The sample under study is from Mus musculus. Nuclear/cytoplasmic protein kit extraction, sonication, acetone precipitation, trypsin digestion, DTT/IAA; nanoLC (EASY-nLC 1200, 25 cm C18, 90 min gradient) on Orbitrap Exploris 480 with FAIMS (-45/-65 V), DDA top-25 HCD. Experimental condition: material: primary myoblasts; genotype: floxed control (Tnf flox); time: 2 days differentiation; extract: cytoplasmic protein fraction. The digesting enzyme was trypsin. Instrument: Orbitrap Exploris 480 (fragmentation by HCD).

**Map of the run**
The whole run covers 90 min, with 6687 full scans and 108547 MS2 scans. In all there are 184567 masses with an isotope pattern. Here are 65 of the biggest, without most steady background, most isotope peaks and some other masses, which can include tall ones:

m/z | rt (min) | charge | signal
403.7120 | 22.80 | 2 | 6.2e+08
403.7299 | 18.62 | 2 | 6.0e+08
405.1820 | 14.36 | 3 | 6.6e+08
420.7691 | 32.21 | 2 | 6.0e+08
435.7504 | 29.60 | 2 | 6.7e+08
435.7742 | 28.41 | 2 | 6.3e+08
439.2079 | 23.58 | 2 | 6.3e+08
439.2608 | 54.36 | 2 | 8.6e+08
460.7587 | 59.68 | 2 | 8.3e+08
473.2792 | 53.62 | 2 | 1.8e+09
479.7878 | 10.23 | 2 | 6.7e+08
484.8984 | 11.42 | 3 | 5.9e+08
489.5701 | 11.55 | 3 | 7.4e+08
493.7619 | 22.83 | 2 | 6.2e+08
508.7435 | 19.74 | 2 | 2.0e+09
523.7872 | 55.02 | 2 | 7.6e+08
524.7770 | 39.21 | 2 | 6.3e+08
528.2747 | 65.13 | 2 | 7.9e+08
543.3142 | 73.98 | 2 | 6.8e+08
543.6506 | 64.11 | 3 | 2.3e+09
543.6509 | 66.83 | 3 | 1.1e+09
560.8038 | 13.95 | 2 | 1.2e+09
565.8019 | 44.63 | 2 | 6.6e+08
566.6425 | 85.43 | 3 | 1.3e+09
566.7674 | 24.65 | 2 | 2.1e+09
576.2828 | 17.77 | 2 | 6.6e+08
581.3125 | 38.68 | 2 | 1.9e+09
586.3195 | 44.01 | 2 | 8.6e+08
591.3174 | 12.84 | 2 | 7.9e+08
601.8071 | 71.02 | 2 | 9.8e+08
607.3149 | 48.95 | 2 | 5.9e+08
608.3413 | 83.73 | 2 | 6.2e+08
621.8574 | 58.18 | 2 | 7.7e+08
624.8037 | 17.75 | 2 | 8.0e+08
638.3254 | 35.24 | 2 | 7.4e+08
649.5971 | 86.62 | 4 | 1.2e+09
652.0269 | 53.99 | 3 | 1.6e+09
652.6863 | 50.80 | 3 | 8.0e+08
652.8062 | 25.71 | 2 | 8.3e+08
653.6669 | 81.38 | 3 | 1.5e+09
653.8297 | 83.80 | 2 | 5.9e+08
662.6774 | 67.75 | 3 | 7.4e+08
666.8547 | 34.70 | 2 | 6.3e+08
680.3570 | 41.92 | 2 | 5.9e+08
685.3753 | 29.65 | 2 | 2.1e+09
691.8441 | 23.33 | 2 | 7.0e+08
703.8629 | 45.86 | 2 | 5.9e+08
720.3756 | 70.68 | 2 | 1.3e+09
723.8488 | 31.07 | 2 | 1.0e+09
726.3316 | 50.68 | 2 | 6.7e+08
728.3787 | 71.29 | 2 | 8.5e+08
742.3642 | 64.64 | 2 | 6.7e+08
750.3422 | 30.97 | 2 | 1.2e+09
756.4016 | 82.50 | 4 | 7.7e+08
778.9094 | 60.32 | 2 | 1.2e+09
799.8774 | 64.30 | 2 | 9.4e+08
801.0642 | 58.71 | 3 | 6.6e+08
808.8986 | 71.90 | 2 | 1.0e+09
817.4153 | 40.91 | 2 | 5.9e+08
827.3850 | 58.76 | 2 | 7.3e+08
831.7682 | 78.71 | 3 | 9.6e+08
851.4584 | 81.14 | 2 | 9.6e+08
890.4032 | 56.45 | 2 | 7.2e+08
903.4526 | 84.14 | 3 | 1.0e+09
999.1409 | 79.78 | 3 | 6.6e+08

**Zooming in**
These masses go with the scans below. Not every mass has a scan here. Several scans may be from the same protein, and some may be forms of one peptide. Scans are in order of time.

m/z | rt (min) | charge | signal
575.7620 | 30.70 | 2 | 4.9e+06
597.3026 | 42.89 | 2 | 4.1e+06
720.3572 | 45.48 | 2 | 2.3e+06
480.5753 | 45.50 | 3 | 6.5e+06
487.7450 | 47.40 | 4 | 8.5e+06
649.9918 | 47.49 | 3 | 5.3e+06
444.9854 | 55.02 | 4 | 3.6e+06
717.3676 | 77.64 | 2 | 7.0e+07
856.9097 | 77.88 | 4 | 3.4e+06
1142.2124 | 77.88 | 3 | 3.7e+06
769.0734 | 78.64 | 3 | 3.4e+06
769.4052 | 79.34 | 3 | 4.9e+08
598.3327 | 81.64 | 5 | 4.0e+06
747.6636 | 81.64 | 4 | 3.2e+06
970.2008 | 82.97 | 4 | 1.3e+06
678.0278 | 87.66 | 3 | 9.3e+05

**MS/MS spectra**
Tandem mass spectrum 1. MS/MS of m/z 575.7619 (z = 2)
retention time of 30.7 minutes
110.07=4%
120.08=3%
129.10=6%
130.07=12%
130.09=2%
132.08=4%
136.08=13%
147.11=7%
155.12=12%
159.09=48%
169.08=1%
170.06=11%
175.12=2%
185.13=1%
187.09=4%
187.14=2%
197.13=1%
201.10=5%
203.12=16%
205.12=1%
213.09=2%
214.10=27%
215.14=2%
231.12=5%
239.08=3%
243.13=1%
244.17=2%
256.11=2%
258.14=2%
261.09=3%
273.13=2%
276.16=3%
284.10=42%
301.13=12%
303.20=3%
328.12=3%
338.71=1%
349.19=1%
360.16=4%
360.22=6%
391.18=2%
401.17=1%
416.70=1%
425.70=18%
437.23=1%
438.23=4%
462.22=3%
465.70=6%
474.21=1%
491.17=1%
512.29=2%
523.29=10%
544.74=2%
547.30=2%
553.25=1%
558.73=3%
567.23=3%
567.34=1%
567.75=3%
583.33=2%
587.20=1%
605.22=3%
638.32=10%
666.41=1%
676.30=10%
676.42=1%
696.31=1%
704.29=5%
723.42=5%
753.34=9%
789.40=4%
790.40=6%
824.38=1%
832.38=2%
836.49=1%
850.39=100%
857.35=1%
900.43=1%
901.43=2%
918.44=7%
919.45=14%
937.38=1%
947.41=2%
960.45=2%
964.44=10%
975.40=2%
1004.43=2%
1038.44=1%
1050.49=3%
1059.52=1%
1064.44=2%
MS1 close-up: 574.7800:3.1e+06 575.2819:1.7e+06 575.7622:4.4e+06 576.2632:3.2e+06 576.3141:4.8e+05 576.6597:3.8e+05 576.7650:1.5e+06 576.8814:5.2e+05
Assigned peaks: 147.11 -> y1 +K, 303.20 -> y3 +GV, 360.22 -> y4 +G, 523.29 -> y5 +Y, 638.32 -> y6 +D, 753.34 -> y7 +D, 850.39 -> y8 +P, 425.70 -> y8++, 964.44 -> y9 +N, 301.13 -> b2 +WN, 129.10 -> y1-H2O, 130.09 -> y1-NH3, 832.38 -> y8-H2O, 416.70 -> y8-H2O++, 947.41 -> y9-NH3, 474.21 -> y9-NH3++, 284.10 -> b2-NH3, 273.13 -> a2, 213.09 -> internal-PD, 328.12 -> internal-PDD, 605.22 -> internal-PDDYGG, 136.08 -> imm Y, 159.09 -> imm W
Peptide candidates:
#1 WNPDDYGGVK | very strong, 99%
From: Acetylcholine receptor subunit alpha (Chrna1, P04756)
Further peaks fit a co-eluting peptide: VMEIVDADEK, 2+, precursor 574.78. Ions: 231.12 -> b2, 276.16 -> y2, 360.16 -> b3, 391.18 -> y3, 462.22 -> y4, 789.40 -> y7, 918.44 -> y8

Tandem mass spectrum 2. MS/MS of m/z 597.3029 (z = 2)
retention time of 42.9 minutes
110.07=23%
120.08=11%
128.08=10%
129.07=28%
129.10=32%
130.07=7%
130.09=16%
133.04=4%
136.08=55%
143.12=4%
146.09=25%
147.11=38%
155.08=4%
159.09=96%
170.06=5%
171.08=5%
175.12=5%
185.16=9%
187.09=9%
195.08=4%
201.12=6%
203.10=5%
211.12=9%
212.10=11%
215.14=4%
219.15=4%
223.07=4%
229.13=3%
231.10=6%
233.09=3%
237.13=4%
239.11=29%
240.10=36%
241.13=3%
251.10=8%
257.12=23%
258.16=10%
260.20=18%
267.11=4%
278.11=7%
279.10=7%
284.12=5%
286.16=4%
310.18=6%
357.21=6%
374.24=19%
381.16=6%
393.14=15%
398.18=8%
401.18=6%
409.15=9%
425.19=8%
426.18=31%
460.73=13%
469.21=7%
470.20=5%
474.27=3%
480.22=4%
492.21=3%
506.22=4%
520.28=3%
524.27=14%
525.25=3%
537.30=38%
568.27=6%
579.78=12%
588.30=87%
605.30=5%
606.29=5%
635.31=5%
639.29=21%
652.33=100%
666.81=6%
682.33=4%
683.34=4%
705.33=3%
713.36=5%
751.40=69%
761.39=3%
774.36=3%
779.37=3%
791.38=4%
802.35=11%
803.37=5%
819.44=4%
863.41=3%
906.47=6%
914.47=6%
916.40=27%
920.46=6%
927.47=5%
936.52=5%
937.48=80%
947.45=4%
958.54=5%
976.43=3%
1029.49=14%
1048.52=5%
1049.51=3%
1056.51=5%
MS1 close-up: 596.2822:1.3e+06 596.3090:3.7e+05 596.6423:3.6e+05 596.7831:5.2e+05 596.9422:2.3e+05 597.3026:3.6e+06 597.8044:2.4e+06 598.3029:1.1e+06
Assigned peaks: 147.11 -> y1 +K, 260.20 -> y2 +L, 374.24 -> y3 +N, 537.30 -> y4 +Y, 652.33 -> y5 +D, 751.40 -> y6 +V, 937.48 -> y7 +W, 257.12 -> b2 +QQ, 129.10 -> y1-H2O, 130.09 -> y1-NH3, 357.21 -> y3-NH3, 520.28 -> y4-NH3, 635.31 -> y5-NH3, 920.46 -> y7-NH3, 460.73 -> y7-NH3++, 239.11 -> b2-H2O, 240.10 -> b2-NH3, 425.19 -> b3-H2O, 426.18 -> b3-NH3, 524.27 -> b4-H2O, 639.29 -> b5-H2O, 802.35 -> b6-H2O, 916.40 -> b7-H2O, 1029.49 -> b8-H2O, 229.13 -> a2, 588.30 -> precursor-H2O++, 251.10 -> internal-DY-CO, 258.16 -> internal-WV-CO, 278.11 -> internal-YN, 279.10 -> internal-DY, 286.16 -> internal-WV, 393.14 -> internal-DYN, 401.18 -> internal-WVD, 492.21 -> internal-VDYN, 506.22 -> internal-DYNL, 136.08 -> imm Y, 159.09 -> imm W
Peptide candidates:
#1 QQWVDYNLK | very strong, 99%
From: Acetylcholine receptor subunit alpha (Chrna1, P04756)

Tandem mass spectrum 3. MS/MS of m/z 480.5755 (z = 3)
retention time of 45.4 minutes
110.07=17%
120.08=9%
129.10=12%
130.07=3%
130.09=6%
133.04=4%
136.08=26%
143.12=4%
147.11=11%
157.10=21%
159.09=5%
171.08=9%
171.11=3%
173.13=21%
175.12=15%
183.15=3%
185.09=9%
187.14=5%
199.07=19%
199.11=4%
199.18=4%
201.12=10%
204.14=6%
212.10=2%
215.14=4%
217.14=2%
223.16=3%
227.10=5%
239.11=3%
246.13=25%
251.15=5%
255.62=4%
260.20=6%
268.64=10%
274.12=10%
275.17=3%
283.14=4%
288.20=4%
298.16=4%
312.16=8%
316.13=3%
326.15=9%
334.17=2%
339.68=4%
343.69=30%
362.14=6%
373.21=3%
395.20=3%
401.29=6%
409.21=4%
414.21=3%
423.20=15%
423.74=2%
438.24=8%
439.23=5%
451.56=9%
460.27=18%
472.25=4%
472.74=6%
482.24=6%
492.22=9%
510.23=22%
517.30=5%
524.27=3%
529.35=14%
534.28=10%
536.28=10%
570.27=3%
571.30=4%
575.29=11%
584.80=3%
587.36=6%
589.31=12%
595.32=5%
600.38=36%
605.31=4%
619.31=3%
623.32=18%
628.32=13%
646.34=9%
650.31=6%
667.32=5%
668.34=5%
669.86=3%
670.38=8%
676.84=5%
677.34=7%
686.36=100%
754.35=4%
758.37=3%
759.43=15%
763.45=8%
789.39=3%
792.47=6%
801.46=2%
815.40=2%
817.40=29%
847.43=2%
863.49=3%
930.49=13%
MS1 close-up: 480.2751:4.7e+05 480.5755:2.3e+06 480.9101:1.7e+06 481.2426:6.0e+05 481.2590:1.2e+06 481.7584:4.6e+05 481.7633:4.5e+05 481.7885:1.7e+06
Assigned peaks: 175.12 -> y1 +R, 460.27 -> y3 +WV, 589.31 -> y4 +E, 686.36 -> y5 +P, 343.69 -> y5++, 817.40 -> y6 +M, 409.21 -> y6++, 930.49 -> y7 +I, 534.28 -> y8++ +H, 584.80 -> y9++ +T, 628.32 -> y10++ +S, 676.84 -> y11++ +P, 451.56 -> y11+++, 185.09 -> b2 +SP, 510.23 -> b5 +STH, 255.62 -> b5++, 623.32 -> b6 +I, 312.16 -> b6++, 754.35 -> b7 +M, 571.30 -> y4-H2O, 619.31 -> y10-H2O++, 492.22 -> b5-H2O, 605.31 -> b6-H2O, 157.10 -> a2, 482.24 -> a5, 595.32 -> a6, 199.11 -> internal-PE-CO, 223.16 -> internal-HI-CO, 227.10 -> internal-PE, 239.11 -> internal-TH, 251.15 -> internal-HI, 316.13 -> internal-EW, 326.15 -> internal-STH, 423.20 -> internal-PSTH, 439.23 -> internal-STHI, 536.28 -> internal-PSTHI, 667.32 -> internal-PSTHIM, 110.07 -> imm H, 159.09 -> imm W, 677.34 -> y11++ isotope
Peptide candidates:
#1 SPSTHIMPEWVR | very strong, 99%
From: Acetylcholine receptor subunit alpha (Chrna1, P04756)

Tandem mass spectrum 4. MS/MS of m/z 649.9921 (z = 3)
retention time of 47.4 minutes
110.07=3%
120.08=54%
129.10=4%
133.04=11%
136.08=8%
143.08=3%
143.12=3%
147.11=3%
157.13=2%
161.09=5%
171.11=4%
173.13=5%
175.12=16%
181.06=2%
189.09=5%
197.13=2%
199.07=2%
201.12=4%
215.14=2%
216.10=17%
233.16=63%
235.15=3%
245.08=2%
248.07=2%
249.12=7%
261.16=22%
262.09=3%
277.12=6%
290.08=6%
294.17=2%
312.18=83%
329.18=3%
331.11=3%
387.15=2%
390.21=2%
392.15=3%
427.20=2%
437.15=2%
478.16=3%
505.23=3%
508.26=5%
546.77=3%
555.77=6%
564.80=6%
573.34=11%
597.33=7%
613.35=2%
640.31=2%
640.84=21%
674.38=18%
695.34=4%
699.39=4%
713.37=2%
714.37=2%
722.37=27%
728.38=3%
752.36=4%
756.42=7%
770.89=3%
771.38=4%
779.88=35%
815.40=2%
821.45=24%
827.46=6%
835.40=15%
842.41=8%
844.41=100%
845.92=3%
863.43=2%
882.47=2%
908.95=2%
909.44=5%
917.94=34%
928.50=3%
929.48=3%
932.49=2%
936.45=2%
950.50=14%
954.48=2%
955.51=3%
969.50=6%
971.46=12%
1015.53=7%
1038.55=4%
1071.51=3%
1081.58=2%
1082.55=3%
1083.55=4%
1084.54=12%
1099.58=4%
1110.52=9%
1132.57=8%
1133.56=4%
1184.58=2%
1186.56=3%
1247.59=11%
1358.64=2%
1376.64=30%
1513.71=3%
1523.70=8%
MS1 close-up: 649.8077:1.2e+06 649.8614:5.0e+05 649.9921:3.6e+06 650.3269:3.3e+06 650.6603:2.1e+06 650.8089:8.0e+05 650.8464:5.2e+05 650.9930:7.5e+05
Assigned peaks: 175.12 -> y1 +R, 312.18 -> y2 +H, 427.20 -> y3 +D, 752.36 -> y6 +PVE, 597.33 -> y10++, 640.84 -> y11++ +S, 722.37 -> y12++ +Y, 779.88 -> y13++ +D, 844.41 -> y14++ +E, 917.94 -> y15++ +F, 261.16 -> b2 +LF, 390.21 -> b3 +E, 505.23 -> b4 +D, 294.17 -> y2-H2O, 713.37 -> y12-H2O++, 835.40 -> y14-H2O++, 233.16 -> a2, 197.13 -> internal-PV, 245.08 -> internal-ED, 249.12 -> internal-FE-CO, 277.12 -> internal-FE, 392.15 -> internal-FED, 110.07 -> imm H, 120.08 -> imm F, 136.08 -> imm Y
Peptide candidates:
#1 LFEDYSSVVRPVEDHR | very strong, 99%
From: Acetylcholine receptor subunit alpha (Chrna1, P04756)

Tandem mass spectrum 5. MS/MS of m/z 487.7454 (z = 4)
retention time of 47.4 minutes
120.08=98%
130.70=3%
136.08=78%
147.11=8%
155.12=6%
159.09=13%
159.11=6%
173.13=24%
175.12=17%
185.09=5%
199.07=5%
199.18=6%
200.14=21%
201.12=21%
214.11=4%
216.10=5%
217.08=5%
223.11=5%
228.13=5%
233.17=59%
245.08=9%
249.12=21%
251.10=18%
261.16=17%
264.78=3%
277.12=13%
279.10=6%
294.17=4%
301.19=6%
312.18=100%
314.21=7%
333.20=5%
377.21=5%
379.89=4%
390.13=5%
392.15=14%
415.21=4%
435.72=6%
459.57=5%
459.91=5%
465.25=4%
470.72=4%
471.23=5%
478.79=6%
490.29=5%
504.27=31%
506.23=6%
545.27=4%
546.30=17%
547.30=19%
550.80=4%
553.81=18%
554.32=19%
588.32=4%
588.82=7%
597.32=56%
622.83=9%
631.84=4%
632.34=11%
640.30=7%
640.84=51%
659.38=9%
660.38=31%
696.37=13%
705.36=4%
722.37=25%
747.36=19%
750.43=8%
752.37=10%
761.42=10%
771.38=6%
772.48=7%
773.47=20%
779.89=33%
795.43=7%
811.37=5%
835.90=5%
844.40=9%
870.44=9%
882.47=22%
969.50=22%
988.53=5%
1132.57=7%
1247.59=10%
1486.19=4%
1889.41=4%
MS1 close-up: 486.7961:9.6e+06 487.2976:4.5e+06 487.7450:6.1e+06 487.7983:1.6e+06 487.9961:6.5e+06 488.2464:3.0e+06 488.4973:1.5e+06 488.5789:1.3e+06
Same neutral mass as scan 4, at another charge and at about the same time. Shared peaks include that scan's y1, y2, y6, y10++, y11++, y12++, y13++ and y14++.
Assigned peaks: 175.12 -> y1 +R, 312.18 -> y2 +H, 214.11 -> y3++ +D, 752.37 -> y6 +PVE, 504.27 -> y8++ +VR, 553.81 -> y9++ +V, 597.32 -> y10++ +S, 640.84 -> y11++ +S, 722.37 -> y12++ +Y, 779.89 -> y13++ +D, 844.40 -> y14++ +E, 261.16 -> b2 +LF, 294.17 -> y2-H2O, 588.32 -> y10-H2O++, 588.82 -> y10-NH3++, 631.84 -> y11-H2O++, 835.90 -> y14-NH3++, 233.17 -> a2, 217.08 -> internal-ED-CO, 223.11 -> internal-YS-CO, 245.08 -> internal-ED, 249.12 -> internal-FE-CO, 251.10 -> internal-YS, 277.12 -> internal-FE, 279.10 -> internal-DY, 392.15 -> internal-FED, 120.08 -> imm F, 136.08 -> imm Y, 554.32 -> y9++ isotope
Peptide candidates:
#1 LFEDYSSVVRPVEDHR | very strong, 99%
From: Acetylcholine receptor subunit alpha (Chrna1, P04756)

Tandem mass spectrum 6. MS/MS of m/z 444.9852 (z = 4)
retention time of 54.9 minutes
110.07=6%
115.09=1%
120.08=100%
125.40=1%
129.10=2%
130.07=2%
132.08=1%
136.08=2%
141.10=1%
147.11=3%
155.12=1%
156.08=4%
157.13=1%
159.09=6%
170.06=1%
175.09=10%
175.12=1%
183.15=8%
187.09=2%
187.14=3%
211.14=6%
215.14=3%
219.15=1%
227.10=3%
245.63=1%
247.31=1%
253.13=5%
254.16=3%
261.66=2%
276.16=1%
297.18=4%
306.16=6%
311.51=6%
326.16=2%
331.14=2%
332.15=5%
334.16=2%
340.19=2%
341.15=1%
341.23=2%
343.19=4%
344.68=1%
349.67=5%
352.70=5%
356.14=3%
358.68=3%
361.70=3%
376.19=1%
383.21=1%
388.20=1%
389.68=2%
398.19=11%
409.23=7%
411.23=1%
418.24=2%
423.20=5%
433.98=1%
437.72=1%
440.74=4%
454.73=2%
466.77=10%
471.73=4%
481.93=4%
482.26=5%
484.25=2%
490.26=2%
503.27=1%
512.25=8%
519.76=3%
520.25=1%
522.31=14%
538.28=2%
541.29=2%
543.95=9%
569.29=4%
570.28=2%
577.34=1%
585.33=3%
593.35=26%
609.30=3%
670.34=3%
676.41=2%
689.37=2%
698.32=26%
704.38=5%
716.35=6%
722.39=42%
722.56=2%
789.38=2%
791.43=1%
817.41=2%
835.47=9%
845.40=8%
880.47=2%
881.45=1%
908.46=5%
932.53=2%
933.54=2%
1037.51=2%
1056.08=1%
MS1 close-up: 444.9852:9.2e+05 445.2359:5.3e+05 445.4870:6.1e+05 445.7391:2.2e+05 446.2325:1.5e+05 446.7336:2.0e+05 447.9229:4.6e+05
Assigned peaks: 156.08 -> y1 +H, 253.13 -> y2 +P, 409.23 -> y3 +R, 522.31 -> y4 +I, 261.66 -> y4++, 593.35 -> y5 +A, 297.18 -> y5++, 722.39 -> y6 +E, 361.70 -> y6++, 835.47 -> y7 +L, 418.24 -> y7++, 932.53 -> y8 +P, 466.77 -> y8++, 311.51 -> y8+++, 481.93 -> y12+++, 543.95 -> y13+++ +W, 334.16 -> b2 +FW, 490.26 -> b3 +R, 245.63 -> b3++, 716.35 -> b5 +PE, 358.68 -> b5++, 845.40 -> b6 +E, 423.20 -> b6++, 471.73 -> b7++ +P, 541.29 -> b13+++, 704.38 -> y6-H2O, 352.70 -> y6-H2O++, 570.28 -> b4-NH3, 1037.51 -> b8-H2O, 519.76 -> b8-NH3++, 306.16 -> a2, 440.74 -> precursor-NH3++++, 183.15 -> internal-PL-CO, 211.14 -> internal-PL, 227.10 -> internal-PE, 254.16 -> internal-RP, 340.19 -> internal-EPL, 341.23 -> internal-AIR, 343.19 -> internal-WR, 356.14 -> internal-PEE, 383.21 -> internal-RPE, 512.25 -> internal-RPEE, 569.29 -> internal-WRPE, 110.07 -> imm H, 120.08 -> imm F, 159.09 -> imm W, 482.26 -> y12+++ isotope, 933.54 -> y8 isotope
Peptide candidates:
#1 FWRPEEPLEAIRPH | very strong, 99%
From: Probable glutathione peroxidase 8 (Gpx8, Q9D7B7)

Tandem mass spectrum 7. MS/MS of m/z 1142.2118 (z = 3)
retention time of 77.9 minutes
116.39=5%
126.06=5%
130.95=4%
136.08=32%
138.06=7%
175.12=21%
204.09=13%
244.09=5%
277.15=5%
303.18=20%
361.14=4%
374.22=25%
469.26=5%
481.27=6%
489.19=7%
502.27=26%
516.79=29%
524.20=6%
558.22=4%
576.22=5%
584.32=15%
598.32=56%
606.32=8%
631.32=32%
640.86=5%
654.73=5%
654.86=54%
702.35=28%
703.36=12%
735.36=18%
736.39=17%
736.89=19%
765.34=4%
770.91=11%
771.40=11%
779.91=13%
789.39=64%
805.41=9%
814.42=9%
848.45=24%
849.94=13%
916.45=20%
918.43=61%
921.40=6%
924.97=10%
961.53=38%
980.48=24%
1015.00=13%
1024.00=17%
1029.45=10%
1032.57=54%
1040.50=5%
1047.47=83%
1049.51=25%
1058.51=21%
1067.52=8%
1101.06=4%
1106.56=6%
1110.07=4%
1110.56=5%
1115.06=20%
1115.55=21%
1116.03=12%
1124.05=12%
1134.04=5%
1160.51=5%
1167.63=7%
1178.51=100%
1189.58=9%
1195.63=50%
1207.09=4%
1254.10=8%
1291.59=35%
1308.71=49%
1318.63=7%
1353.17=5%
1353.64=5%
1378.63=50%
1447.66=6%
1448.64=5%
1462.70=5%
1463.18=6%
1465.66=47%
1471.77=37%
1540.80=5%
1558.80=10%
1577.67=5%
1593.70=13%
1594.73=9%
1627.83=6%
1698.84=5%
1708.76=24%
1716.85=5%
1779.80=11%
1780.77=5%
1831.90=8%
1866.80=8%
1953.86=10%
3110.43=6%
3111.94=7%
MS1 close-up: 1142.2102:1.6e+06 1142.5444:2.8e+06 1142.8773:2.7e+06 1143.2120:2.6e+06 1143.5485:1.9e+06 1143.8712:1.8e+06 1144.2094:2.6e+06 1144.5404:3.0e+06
Assigned peaks: 175.12 -> y1 +R, 303.18 -> y2 +Q, 374.22 -> y3 +A, 502.27 -> y4 +Q, 631.32 -> y5 +E, 702.35 -> y6 +A, 789.39 -> y7 +S, 918.43 -> y8 +E, 1047.47 -> y9 +E, 1178.51 -> y10 +M, 1291.59 -> y11 +L, 1378.63 -> y12 +S, 1465.66 -> y13 +S, 1593.70 -> y14 +Q, 1708.76 -> y15 +D, 1779.80 -> y16 +A, 1866.80 -> y17 +S, 1953.86 -> y18 +S, 469.26 -> b4, 606.32 -> b5 +H, 735.36 -> b6 +E, 848.45 -> b7 +L, 961.53 -> b8 +L, 481.27 -> b8++, 1032.57 -> b9 +A, 516.79 -> b9++, 1195.63 -> b10 +Y, 598.32 -> b10++, 1308.71 -> b11 +L, 654.86 -> b11++, 1471.77 -> b12 +Y, 736.39 -> b12++, 1558.80 -> b13 +S, 779.91 -> b13++, 1831.90 -> b16 +SAD, 916.45 -> b16++, 980.48 -> b17++ +Q, 1024.00 -> b18++ +S, 1067.52 -> b19++ +S, 1124.05 -> b20++ +L, 1189.58 -> b21++ +M, 1254.10 -> b22++ +E, 1318.63 -> b23++ +E, 1029.45 -> y9-H2O, 1160.51 -> y10-H2O, 1447.66 -> y13-H2O, 1448.64 -> y13-NH3, 1540.80 -> b13-H2O, 770.91 -> b13-H2O++, 1627.83 -> b14-H2O, 814.42 -> b14-H2O++, 849.94 -> b15-H2O++, 1015.00 -> b18-H2O++, 1058.51 -> b19-H2O++, 1115.06 -> b20-H2O++, 1115.55 -> b20-NH3++, 1353.64 -> b24-NH3++, 1167.63 -> a10, 244.09 -> internal-DQ, 277.15 -> internal-YL, 361.14 -> internal-SSAD, 136.08 -> imm Y, 736.89 -> b12++ isotope
Peptide candidates:
#1 AFIHHELLAYLYSSADQSSLMEESAEQAQR | very strong, 99%
From: Dynamin-2 (Dnm2, P39054)

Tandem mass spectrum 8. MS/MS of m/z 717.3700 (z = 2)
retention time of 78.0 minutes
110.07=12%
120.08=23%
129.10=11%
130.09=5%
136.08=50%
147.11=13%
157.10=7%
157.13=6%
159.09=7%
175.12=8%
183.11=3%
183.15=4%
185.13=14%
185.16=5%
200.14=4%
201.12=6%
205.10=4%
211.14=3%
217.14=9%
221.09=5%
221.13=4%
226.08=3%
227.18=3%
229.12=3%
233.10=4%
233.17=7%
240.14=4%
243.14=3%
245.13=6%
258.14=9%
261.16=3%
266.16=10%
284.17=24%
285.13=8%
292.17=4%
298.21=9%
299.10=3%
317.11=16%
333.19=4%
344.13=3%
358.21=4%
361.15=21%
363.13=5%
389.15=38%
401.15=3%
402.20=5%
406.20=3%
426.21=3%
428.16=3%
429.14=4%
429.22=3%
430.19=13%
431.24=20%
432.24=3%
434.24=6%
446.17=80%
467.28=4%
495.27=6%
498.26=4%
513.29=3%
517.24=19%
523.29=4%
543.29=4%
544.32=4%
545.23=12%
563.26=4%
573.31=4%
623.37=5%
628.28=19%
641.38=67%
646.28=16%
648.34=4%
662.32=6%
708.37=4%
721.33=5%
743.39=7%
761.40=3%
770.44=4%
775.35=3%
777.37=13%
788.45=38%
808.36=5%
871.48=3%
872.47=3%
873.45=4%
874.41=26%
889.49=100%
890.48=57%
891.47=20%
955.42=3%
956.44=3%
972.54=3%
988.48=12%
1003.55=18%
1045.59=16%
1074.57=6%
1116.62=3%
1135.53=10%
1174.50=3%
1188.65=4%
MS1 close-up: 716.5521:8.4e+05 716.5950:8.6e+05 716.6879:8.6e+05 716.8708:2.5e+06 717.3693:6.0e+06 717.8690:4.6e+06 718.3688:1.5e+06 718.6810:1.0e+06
Assigned peaks: 147.11 -> y1 +K, 284.17 -> y2 +H, 431.24 -> y3 +F, 544.32 -> y4 +I, 641.38 -> y5 +P, 788.45 -> y6 +F, 889.49 -> y7 +T, 1045.59 -> y9 +GV, 523.29 -> y9++, 226.08 -> b2 +(pyro)-QN, 389.15 -> b3 +Y, 446.17 -> b4 +G, 545.23 -> b5 +V, 646.28 -> b6 +T, 129.10 -> y1-H2O, 130.09 -> y1-NH3, 266.16 -> y2-H2O, 871.48 -> y7-H2O, 872.47 -> y7-NH3, 428.16 -> b4-H2O, 429.14 -> b4-NH3, 628.28 -> b6-H2O, 775.35 -> b7-H2O, 361.15 -> a3, 517.24 -> a5, 708.37 -> precursor-H2O++, 157.10 -> internal-GV, 183.11 -> internal-VT-H2O, 183.15 -> internal-PI-CO, 201.12 -> internal-VT, 211.14 -> internal-PI, 221.09 -> internal-YG, 233.17 -> internal-IF-CO, 240.14 -> internal-GVT-H2O, 258.14 -> internal-GVT, 261.16 -> internal-IF, 285.13 -> internal-FH, 358.21 -> internal-FPI, 495.27 -> internal-PIFH, 110.07 -> imm H, 120.08 -> imm F, 136.08 -> imm Y
Peptide candidates:
#1 (pyro)-QNYGVTFPIFHK | strong, 90%
From: Probable glutathione peroxidase 8 (Gpx8, Q9D7B7)
Further peaks fit a co-eluting peptide: LALFNPDVSWDR, 2+, precursor 716.87. Ions: 175.12 -> y1, 185.13 -> b2, 298.21 -> b3, 563.26 -> y4, 662.32 -> y5, 874.41 -> y7, 1135.53 -> y9

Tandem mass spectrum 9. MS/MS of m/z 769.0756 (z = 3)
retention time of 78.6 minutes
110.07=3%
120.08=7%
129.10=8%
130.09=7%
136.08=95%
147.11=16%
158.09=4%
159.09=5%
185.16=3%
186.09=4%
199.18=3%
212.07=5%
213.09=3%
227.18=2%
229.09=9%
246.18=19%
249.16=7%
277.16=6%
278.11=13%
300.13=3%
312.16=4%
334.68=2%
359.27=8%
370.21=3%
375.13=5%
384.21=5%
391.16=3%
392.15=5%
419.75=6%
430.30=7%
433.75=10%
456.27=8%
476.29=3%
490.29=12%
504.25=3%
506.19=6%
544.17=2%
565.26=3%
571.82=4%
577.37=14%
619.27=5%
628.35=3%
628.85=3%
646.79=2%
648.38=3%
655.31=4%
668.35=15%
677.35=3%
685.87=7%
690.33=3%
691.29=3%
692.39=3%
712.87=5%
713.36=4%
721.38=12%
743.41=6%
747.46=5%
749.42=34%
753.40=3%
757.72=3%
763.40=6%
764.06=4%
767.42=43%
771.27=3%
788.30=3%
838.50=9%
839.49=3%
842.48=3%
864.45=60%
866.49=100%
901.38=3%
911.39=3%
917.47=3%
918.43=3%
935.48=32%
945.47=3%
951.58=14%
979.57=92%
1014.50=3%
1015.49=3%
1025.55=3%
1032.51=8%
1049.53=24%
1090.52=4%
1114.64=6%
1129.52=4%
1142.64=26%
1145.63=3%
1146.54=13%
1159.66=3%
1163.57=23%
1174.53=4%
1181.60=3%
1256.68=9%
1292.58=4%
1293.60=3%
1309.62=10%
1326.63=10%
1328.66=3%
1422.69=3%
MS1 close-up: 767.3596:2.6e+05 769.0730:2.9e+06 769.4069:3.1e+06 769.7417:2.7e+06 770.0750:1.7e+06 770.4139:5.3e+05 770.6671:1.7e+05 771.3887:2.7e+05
Assigned peaks: 147.11 -> y1 +K, 246.18 -> y2 +V, 359.27 -> y3 +I, 430.30 -> y4 +A, 577.37 -> y5 +F, 692.39 -> y6 +D, 749.42 -> y7 +G, 864.45 -> y8 +D, 935.48 -> y9 +A, 1049.53 -> y10 +N, 1163.57 -> y11 +N, 1326.63 -> y12 +Y, 456.27 -> b3 +IWR, 668.35 -> b5 +PD, 334.68 -> b5++, 767.42 -> b6 +V, 384.21 -> b6++, 866.49 -> b7 +V, 433.75 -> b7++, 979.57 -> b8 +L, 490.29 -> b8++, 1142.64 -> b9 +Y, 571.82 -> b9++, 1256.68 -> b10 +N, 628.85 -> b10++, 685.87 -> b11++ +N, 721.38 -> b12++ +A, 129.10 -> y1-H2O, 130.09 -> y1-NH3, 917.47 -> y9-H2O, 1032.51 -> y10-NH3, 1146.54 -> y11-NH3, 1422.69 -> y13-NH3, 677.35 -> b11-NH3++, 712.87 -> b12-NH3++, 838.50 -> a7, 951.58 -> a8, 1114.64 -> a9, 763.40 -> precursor-NH3+++, 158.09 -> internal-NA-CO, 186.09 -> internal-NA, 213.09 -> internal-PD, 229.09 -> internal-NN, 249.16 -> internal-LY-CO, 277.16 -> internal-LY, 278.11 -> internal-YN, 300.13 -> internal-NNA, 312.16 -> internal-PDV, 391.16 -> internal-GDFA, 392.15 -> internal-YNN, 120.08 -> imm F, 136.08 -> imm Y, 159.09 -> imm W
Peptide candidates:
#1 IWRPDVVLYNNADGDFAIVK | very strong, 99%
From: Acetylcholine receptor subunit alpha (Chrna1, P04756)

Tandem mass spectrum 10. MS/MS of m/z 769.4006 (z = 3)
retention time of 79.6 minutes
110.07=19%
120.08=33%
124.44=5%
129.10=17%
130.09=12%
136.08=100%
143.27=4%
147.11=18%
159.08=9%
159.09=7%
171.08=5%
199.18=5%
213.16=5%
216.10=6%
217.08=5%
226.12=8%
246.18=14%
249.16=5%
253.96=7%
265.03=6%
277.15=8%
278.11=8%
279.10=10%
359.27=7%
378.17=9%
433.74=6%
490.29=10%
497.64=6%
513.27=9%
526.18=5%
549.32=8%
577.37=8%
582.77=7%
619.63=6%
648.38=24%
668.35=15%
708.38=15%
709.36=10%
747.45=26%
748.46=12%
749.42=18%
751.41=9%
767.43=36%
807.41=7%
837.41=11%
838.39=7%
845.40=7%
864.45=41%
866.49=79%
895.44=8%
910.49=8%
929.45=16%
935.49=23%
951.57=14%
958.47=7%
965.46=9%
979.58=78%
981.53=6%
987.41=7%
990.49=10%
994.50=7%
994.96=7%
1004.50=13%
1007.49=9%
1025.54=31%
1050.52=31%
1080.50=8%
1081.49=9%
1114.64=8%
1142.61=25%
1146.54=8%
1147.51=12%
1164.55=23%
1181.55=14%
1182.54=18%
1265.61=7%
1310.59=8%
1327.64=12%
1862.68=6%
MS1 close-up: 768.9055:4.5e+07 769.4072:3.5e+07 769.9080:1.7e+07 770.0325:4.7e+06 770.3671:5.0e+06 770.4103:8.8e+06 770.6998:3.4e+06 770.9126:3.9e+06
Against scan 9, this peptide measures about 0.97 Da heavier. The peaks in common include scan 9's b8++, y1, y2, y3, y5, y7, y8 and y9. Shifted by that mass: scan 9's y10 to 1050.52, y11 to 1164.55.
Assigned peaks: 147.11 -> y1 +K, 246.18 -> y2 +V, 359.27 -> y3 +I, 577.37 -> y5 +FA, 749.42 -> y7 +GD, 864.45 -> y8 +D, 935.49 -> y9 +A, 1050.52 -> y10 +N(deam), 1164.55 -> y11 +N, 1327.64 -> y12 +Y, 668.35 -> b5, 767.43 -> b6 +V, 866.49 -> b7 +V, 433.74 -> b7++, 979.58 -> b8 +L, 490.29 -> b8++, 129.10 -> y1-H2O, 130.09 -> y1-NH3, 1146.54 -> y11-H2O, 1147.51 -> y11-NH3, 1310.59 -> y12-NH3, 965.46 -> b17-H2O++, 213.16 -> internal-VL, 249.16 -> internal-LY-CO, 277.15 -> internal-LY, 278.11 -> internal-YN, 120.08 -> imm F, 136.08 -> imm Y, 159.09 -> imm W
Peptide candidates:
#1 IWRPDVVLYNN(deam)ADGDFAIVK | strong, 95%
From: Acetylcholine receptor subunit alpha (Chrna1, P04756)

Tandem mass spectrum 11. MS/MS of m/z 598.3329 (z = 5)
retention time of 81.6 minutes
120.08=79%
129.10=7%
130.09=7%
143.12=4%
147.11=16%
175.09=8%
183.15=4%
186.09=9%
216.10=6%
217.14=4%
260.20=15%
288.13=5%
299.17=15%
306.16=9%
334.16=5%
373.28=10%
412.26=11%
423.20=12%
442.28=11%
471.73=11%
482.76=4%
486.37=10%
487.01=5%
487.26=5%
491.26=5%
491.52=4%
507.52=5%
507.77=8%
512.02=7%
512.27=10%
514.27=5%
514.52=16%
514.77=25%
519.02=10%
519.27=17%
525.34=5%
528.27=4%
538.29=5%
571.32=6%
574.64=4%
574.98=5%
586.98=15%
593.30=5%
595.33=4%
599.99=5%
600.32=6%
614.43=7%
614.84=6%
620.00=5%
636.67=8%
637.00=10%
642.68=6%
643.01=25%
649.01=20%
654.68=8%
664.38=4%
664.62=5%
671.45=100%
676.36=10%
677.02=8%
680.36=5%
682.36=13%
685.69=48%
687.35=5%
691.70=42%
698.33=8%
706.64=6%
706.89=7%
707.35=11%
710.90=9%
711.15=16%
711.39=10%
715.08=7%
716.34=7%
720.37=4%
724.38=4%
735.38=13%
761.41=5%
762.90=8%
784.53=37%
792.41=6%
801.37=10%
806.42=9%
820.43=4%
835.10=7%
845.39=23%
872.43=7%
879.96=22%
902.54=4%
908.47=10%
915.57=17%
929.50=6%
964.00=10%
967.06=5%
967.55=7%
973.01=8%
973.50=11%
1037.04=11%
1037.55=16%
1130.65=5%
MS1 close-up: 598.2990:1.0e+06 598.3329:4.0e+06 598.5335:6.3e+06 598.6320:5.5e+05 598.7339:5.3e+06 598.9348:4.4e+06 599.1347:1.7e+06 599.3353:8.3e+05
Compared with scan 6, the neutral mass is about 1210.72 Da heavier. The peaks in common include scan 6's b2, b6, b6++ and b7++. Moved by the same mass, divided by the ion's charge: that scan's y5++ to 902.54 (y16++ here), y6++ to 967.06 (y17++ here), y8+++ to 715.08 (y19+++ here).
Assigned peaks: 147.11 -> y1 +K, 260.20 -> y2 +L, 373.28 -> y3 +I, 486.37 -> y4 +I, 614.43 -> y5 +Q, 671.45 -> y6 +G, 784.53 -> y7 +I, 915.57 -> y8 +M, 902.54 -> y16++, 967.06 -> y17++ +E, 715.08 -> y19+++ +PL, 334.16 -> b2 +FW, 845.39 -> b6, 423.20 -> b6++, 471.73 -> b7++ +P, 528.27 -> b8++ +L, 762.90 -> b12++, 879.96 -> b14++ +PH, 586.98 -> b14+++, 929.50 -> b15++ +V, 620.00 -> b15+++, 973.01 -> b16++ +S, 649.01 -> b16+++, 1037.04 -> b17++ +Q, 691.70 -> b17+++, 735.38 -> b18+++ +M, 129.10 -> y1-H2O, 130.09 -> y1-NH3, 964.00 -> b16-H2O++, 306.16 -> a2, 186.09 -> internal-GQ, 216.10 -> internal-SQ, 299.17 -> internal-IGQ, 412.26 -> internal-IGQI, 120.08 -> imm F, 1037.55 -> b17++ isotope
Peptide candidates:
#1 FWRPEEPLEAIRPHVSQMIGQIILK | very strong, 99%
From: Probable glutathione peroxidase 8 (Gpx8, Q9D7B7)

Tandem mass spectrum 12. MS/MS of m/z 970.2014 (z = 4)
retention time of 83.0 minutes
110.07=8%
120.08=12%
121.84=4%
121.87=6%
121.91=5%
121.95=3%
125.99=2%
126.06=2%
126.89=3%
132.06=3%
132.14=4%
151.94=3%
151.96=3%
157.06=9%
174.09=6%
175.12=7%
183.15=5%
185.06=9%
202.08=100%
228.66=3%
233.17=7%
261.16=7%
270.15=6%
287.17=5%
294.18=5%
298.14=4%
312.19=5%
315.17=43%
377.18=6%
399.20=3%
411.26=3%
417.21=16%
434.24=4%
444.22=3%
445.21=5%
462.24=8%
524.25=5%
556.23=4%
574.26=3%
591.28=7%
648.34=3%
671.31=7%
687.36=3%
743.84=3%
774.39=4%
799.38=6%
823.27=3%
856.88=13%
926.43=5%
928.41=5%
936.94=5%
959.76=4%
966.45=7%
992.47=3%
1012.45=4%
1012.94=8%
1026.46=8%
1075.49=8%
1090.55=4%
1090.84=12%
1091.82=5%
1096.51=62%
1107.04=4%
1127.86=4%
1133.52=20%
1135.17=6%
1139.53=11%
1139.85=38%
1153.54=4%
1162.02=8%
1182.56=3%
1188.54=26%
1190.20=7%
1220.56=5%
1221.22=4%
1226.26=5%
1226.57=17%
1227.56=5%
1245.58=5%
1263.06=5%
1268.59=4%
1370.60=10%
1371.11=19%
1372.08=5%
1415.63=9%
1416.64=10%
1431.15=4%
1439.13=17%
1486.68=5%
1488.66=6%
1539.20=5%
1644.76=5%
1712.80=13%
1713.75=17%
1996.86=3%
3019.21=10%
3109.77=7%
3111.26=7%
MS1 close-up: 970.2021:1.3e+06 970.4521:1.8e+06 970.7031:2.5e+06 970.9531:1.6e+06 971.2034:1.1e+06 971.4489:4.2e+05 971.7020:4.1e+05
Assigned peaks: 175.12 -> y1 +R, 377.18 -> y3 +SD, 524.25 -> y4 +F, 671.31 -> y5 +F, 799.38 -> y6 +Q, 928.41 -> y7 +E, 1075.49 -> y8 +F, 1415.63 -> y11 +PQD, 1486.68 -> y12 +A, 743.84 -> y12++, 856.88 -> y14++ +PE, 1012.45 -> y17++ +SSH, 1162.02 -> y19++ +WI, 1263.06 -> y21++ +SD, 1370.60 -> y23++ +SQ, 1439.13 -> y24++ +H, 959.76 -> y24+++, 1488.66 -> y25++ +V, 1539.20 -> y26++ +T, 1026.46 -> y26+++, 1096.51 -> y28+++ +PI, 1139.53 -> y29+++ +E, 1188.54 -> y30+++ +F, 1226.26 -> y31+++ +L, 202.08 -> b2 +SN, 315.17 -> b3 +L, 462.24 -> b4 +F, 591.28 -> b5 +E, 185.06 -> b2-NH3, 298.14 -> b3-NH3, 445.21 -> b4-NH3, 574.26 -> b5-NH3, 174.09 -> a2, 287.17 -> a3, 434.24 -> a4, 233.17 -> internal-LF-CO, 261.16 -> internal-LF, 294.18 -> internal-PIT-H2O, 312.19 -> internal-PIT, 411.26 -> internal-PITV, 110.07 -> imm H, 120.08 -> imm F, 1012.94 -> y17++ isotope, 1139.85 -> y29+++ isotope, 1371.11 -> y23++ isotope, 1416.64 -> y11 isotope
Peptide candidates:
#1 SNLFEPITVHSQSDWISSHPEAPQDFEQFFSDR | very strong, 99%
From: Archaemetzincin-2 (Amz2, Q400C8)

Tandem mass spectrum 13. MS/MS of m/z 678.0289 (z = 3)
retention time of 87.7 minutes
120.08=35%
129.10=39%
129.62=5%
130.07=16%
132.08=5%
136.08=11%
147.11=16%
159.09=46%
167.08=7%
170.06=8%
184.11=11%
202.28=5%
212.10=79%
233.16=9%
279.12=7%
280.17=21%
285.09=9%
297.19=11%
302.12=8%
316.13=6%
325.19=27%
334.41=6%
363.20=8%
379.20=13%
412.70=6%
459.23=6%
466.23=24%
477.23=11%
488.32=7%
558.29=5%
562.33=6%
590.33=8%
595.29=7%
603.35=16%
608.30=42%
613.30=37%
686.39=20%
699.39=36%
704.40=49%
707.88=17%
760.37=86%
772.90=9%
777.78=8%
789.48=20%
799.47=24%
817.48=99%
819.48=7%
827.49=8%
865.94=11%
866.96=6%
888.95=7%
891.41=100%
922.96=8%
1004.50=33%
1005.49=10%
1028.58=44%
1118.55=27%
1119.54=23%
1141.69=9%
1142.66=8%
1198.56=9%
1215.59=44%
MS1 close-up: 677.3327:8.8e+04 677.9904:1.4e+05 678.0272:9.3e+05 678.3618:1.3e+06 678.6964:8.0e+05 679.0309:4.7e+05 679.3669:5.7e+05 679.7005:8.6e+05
Assigned peaks: 147.11 -> y1 +K, 379.20 -> y3 +TM, 466.23 -> y4 +S, 613.30 -> y5 +F, 760.37 -> y6 +F, 891.41 -> y7 +M, 1004.50 -> y8 +I, 1118.55 -> y9 +N, 1215.59 -> y10 +P, 608.30 -> y10++, 488.32 -> b4, 603.35 -> b5 +D, 704.40 -> b6 +T, 817.48 -> b7 +I, 1028.58 -> b9 +PN, 129.10 -> y1-H2O, 595.29 -> y5-H2O, 1198.56 -> y10-NH3, 686.39 -> b6-H2O, 799.47 -> b7-H2O, 562.33 -> b10-H2O++, 789.48 -> a7, 184.11 -> internal-PN-CO, 212.10 -> internal-PN, 279.12 -> internal-MF, 325.19 -> internal-IPN, 477.23 -> internal-FIDT, 120.08 -> imm F
Peptide candidates:
#1 KVFIDTIPNIMFFSTMK | very strong, 99%
From: Acetylcholine receptor subunit alpha (Chrna1, P04756)

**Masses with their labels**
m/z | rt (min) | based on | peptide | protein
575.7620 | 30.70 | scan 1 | WNPDDYGGVK | Chrna1
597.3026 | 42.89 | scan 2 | QQWVDYNLK | Chrna1
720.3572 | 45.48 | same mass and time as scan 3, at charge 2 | SPSTHIMPEWVR | Chrna1
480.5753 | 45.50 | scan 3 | SPSTHIMPEWVR | Chrna1
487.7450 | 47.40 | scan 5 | LFEDYSSVVRPVEDHR | Chrna1
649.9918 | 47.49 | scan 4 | LFEDYSSVVRPVEDHR | Chrna1
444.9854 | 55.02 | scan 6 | FWRPEEPLEAIRPH | Gpx8
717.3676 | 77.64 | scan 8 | (pyro)-QNYGVTFPIFHK | Gpx8
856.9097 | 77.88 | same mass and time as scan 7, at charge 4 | AFIHHELLAYLYSSADQSSLMEESAEQAQR | Dnm2
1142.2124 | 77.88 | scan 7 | AFIHHELLAYLYSSADQSSLMEESAEQAQR | Dnm2
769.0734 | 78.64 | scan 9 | IWRPDVVLYNNADGDFAIVK | Chrna1
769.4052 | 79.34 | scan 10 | IWRPDVVLYNN(deam)ADGDFAIVK | Chrna1
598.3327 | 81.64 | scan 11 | FWRPEEPLEAIRPHVSQMIGQIILK | Gpx8
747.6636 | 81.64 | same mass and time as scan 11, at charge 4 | FWRPEEPLEAIRPHVSQMIGQIILK | Gpx8
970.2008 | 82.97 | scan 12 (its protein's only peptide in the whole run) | SNLFEPITVHSQSDWISSHPEAPQDFEQFFSDR | Amz2 (rests on one peptide)
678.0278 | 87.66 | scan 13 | KVFIDTIPNIMFFSTMK | Chrna1

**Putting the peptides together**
- Scans 1, 2, 3, 4, 5, 9, 10 and 13: 6 peptides of Acetylcholine receptor subunit alpha (Chrna1, P04756). These scans cover residues 31-46, 78-96, 105-124 and 322-350 of its 457 residues.
- Scans 6, 8 and 11: 3 peptides of Probable glutathione peroxidase 8 (Gpx8, Q9D7B7). These scans cover residues 128-139 and 180-204 of its 209 residues.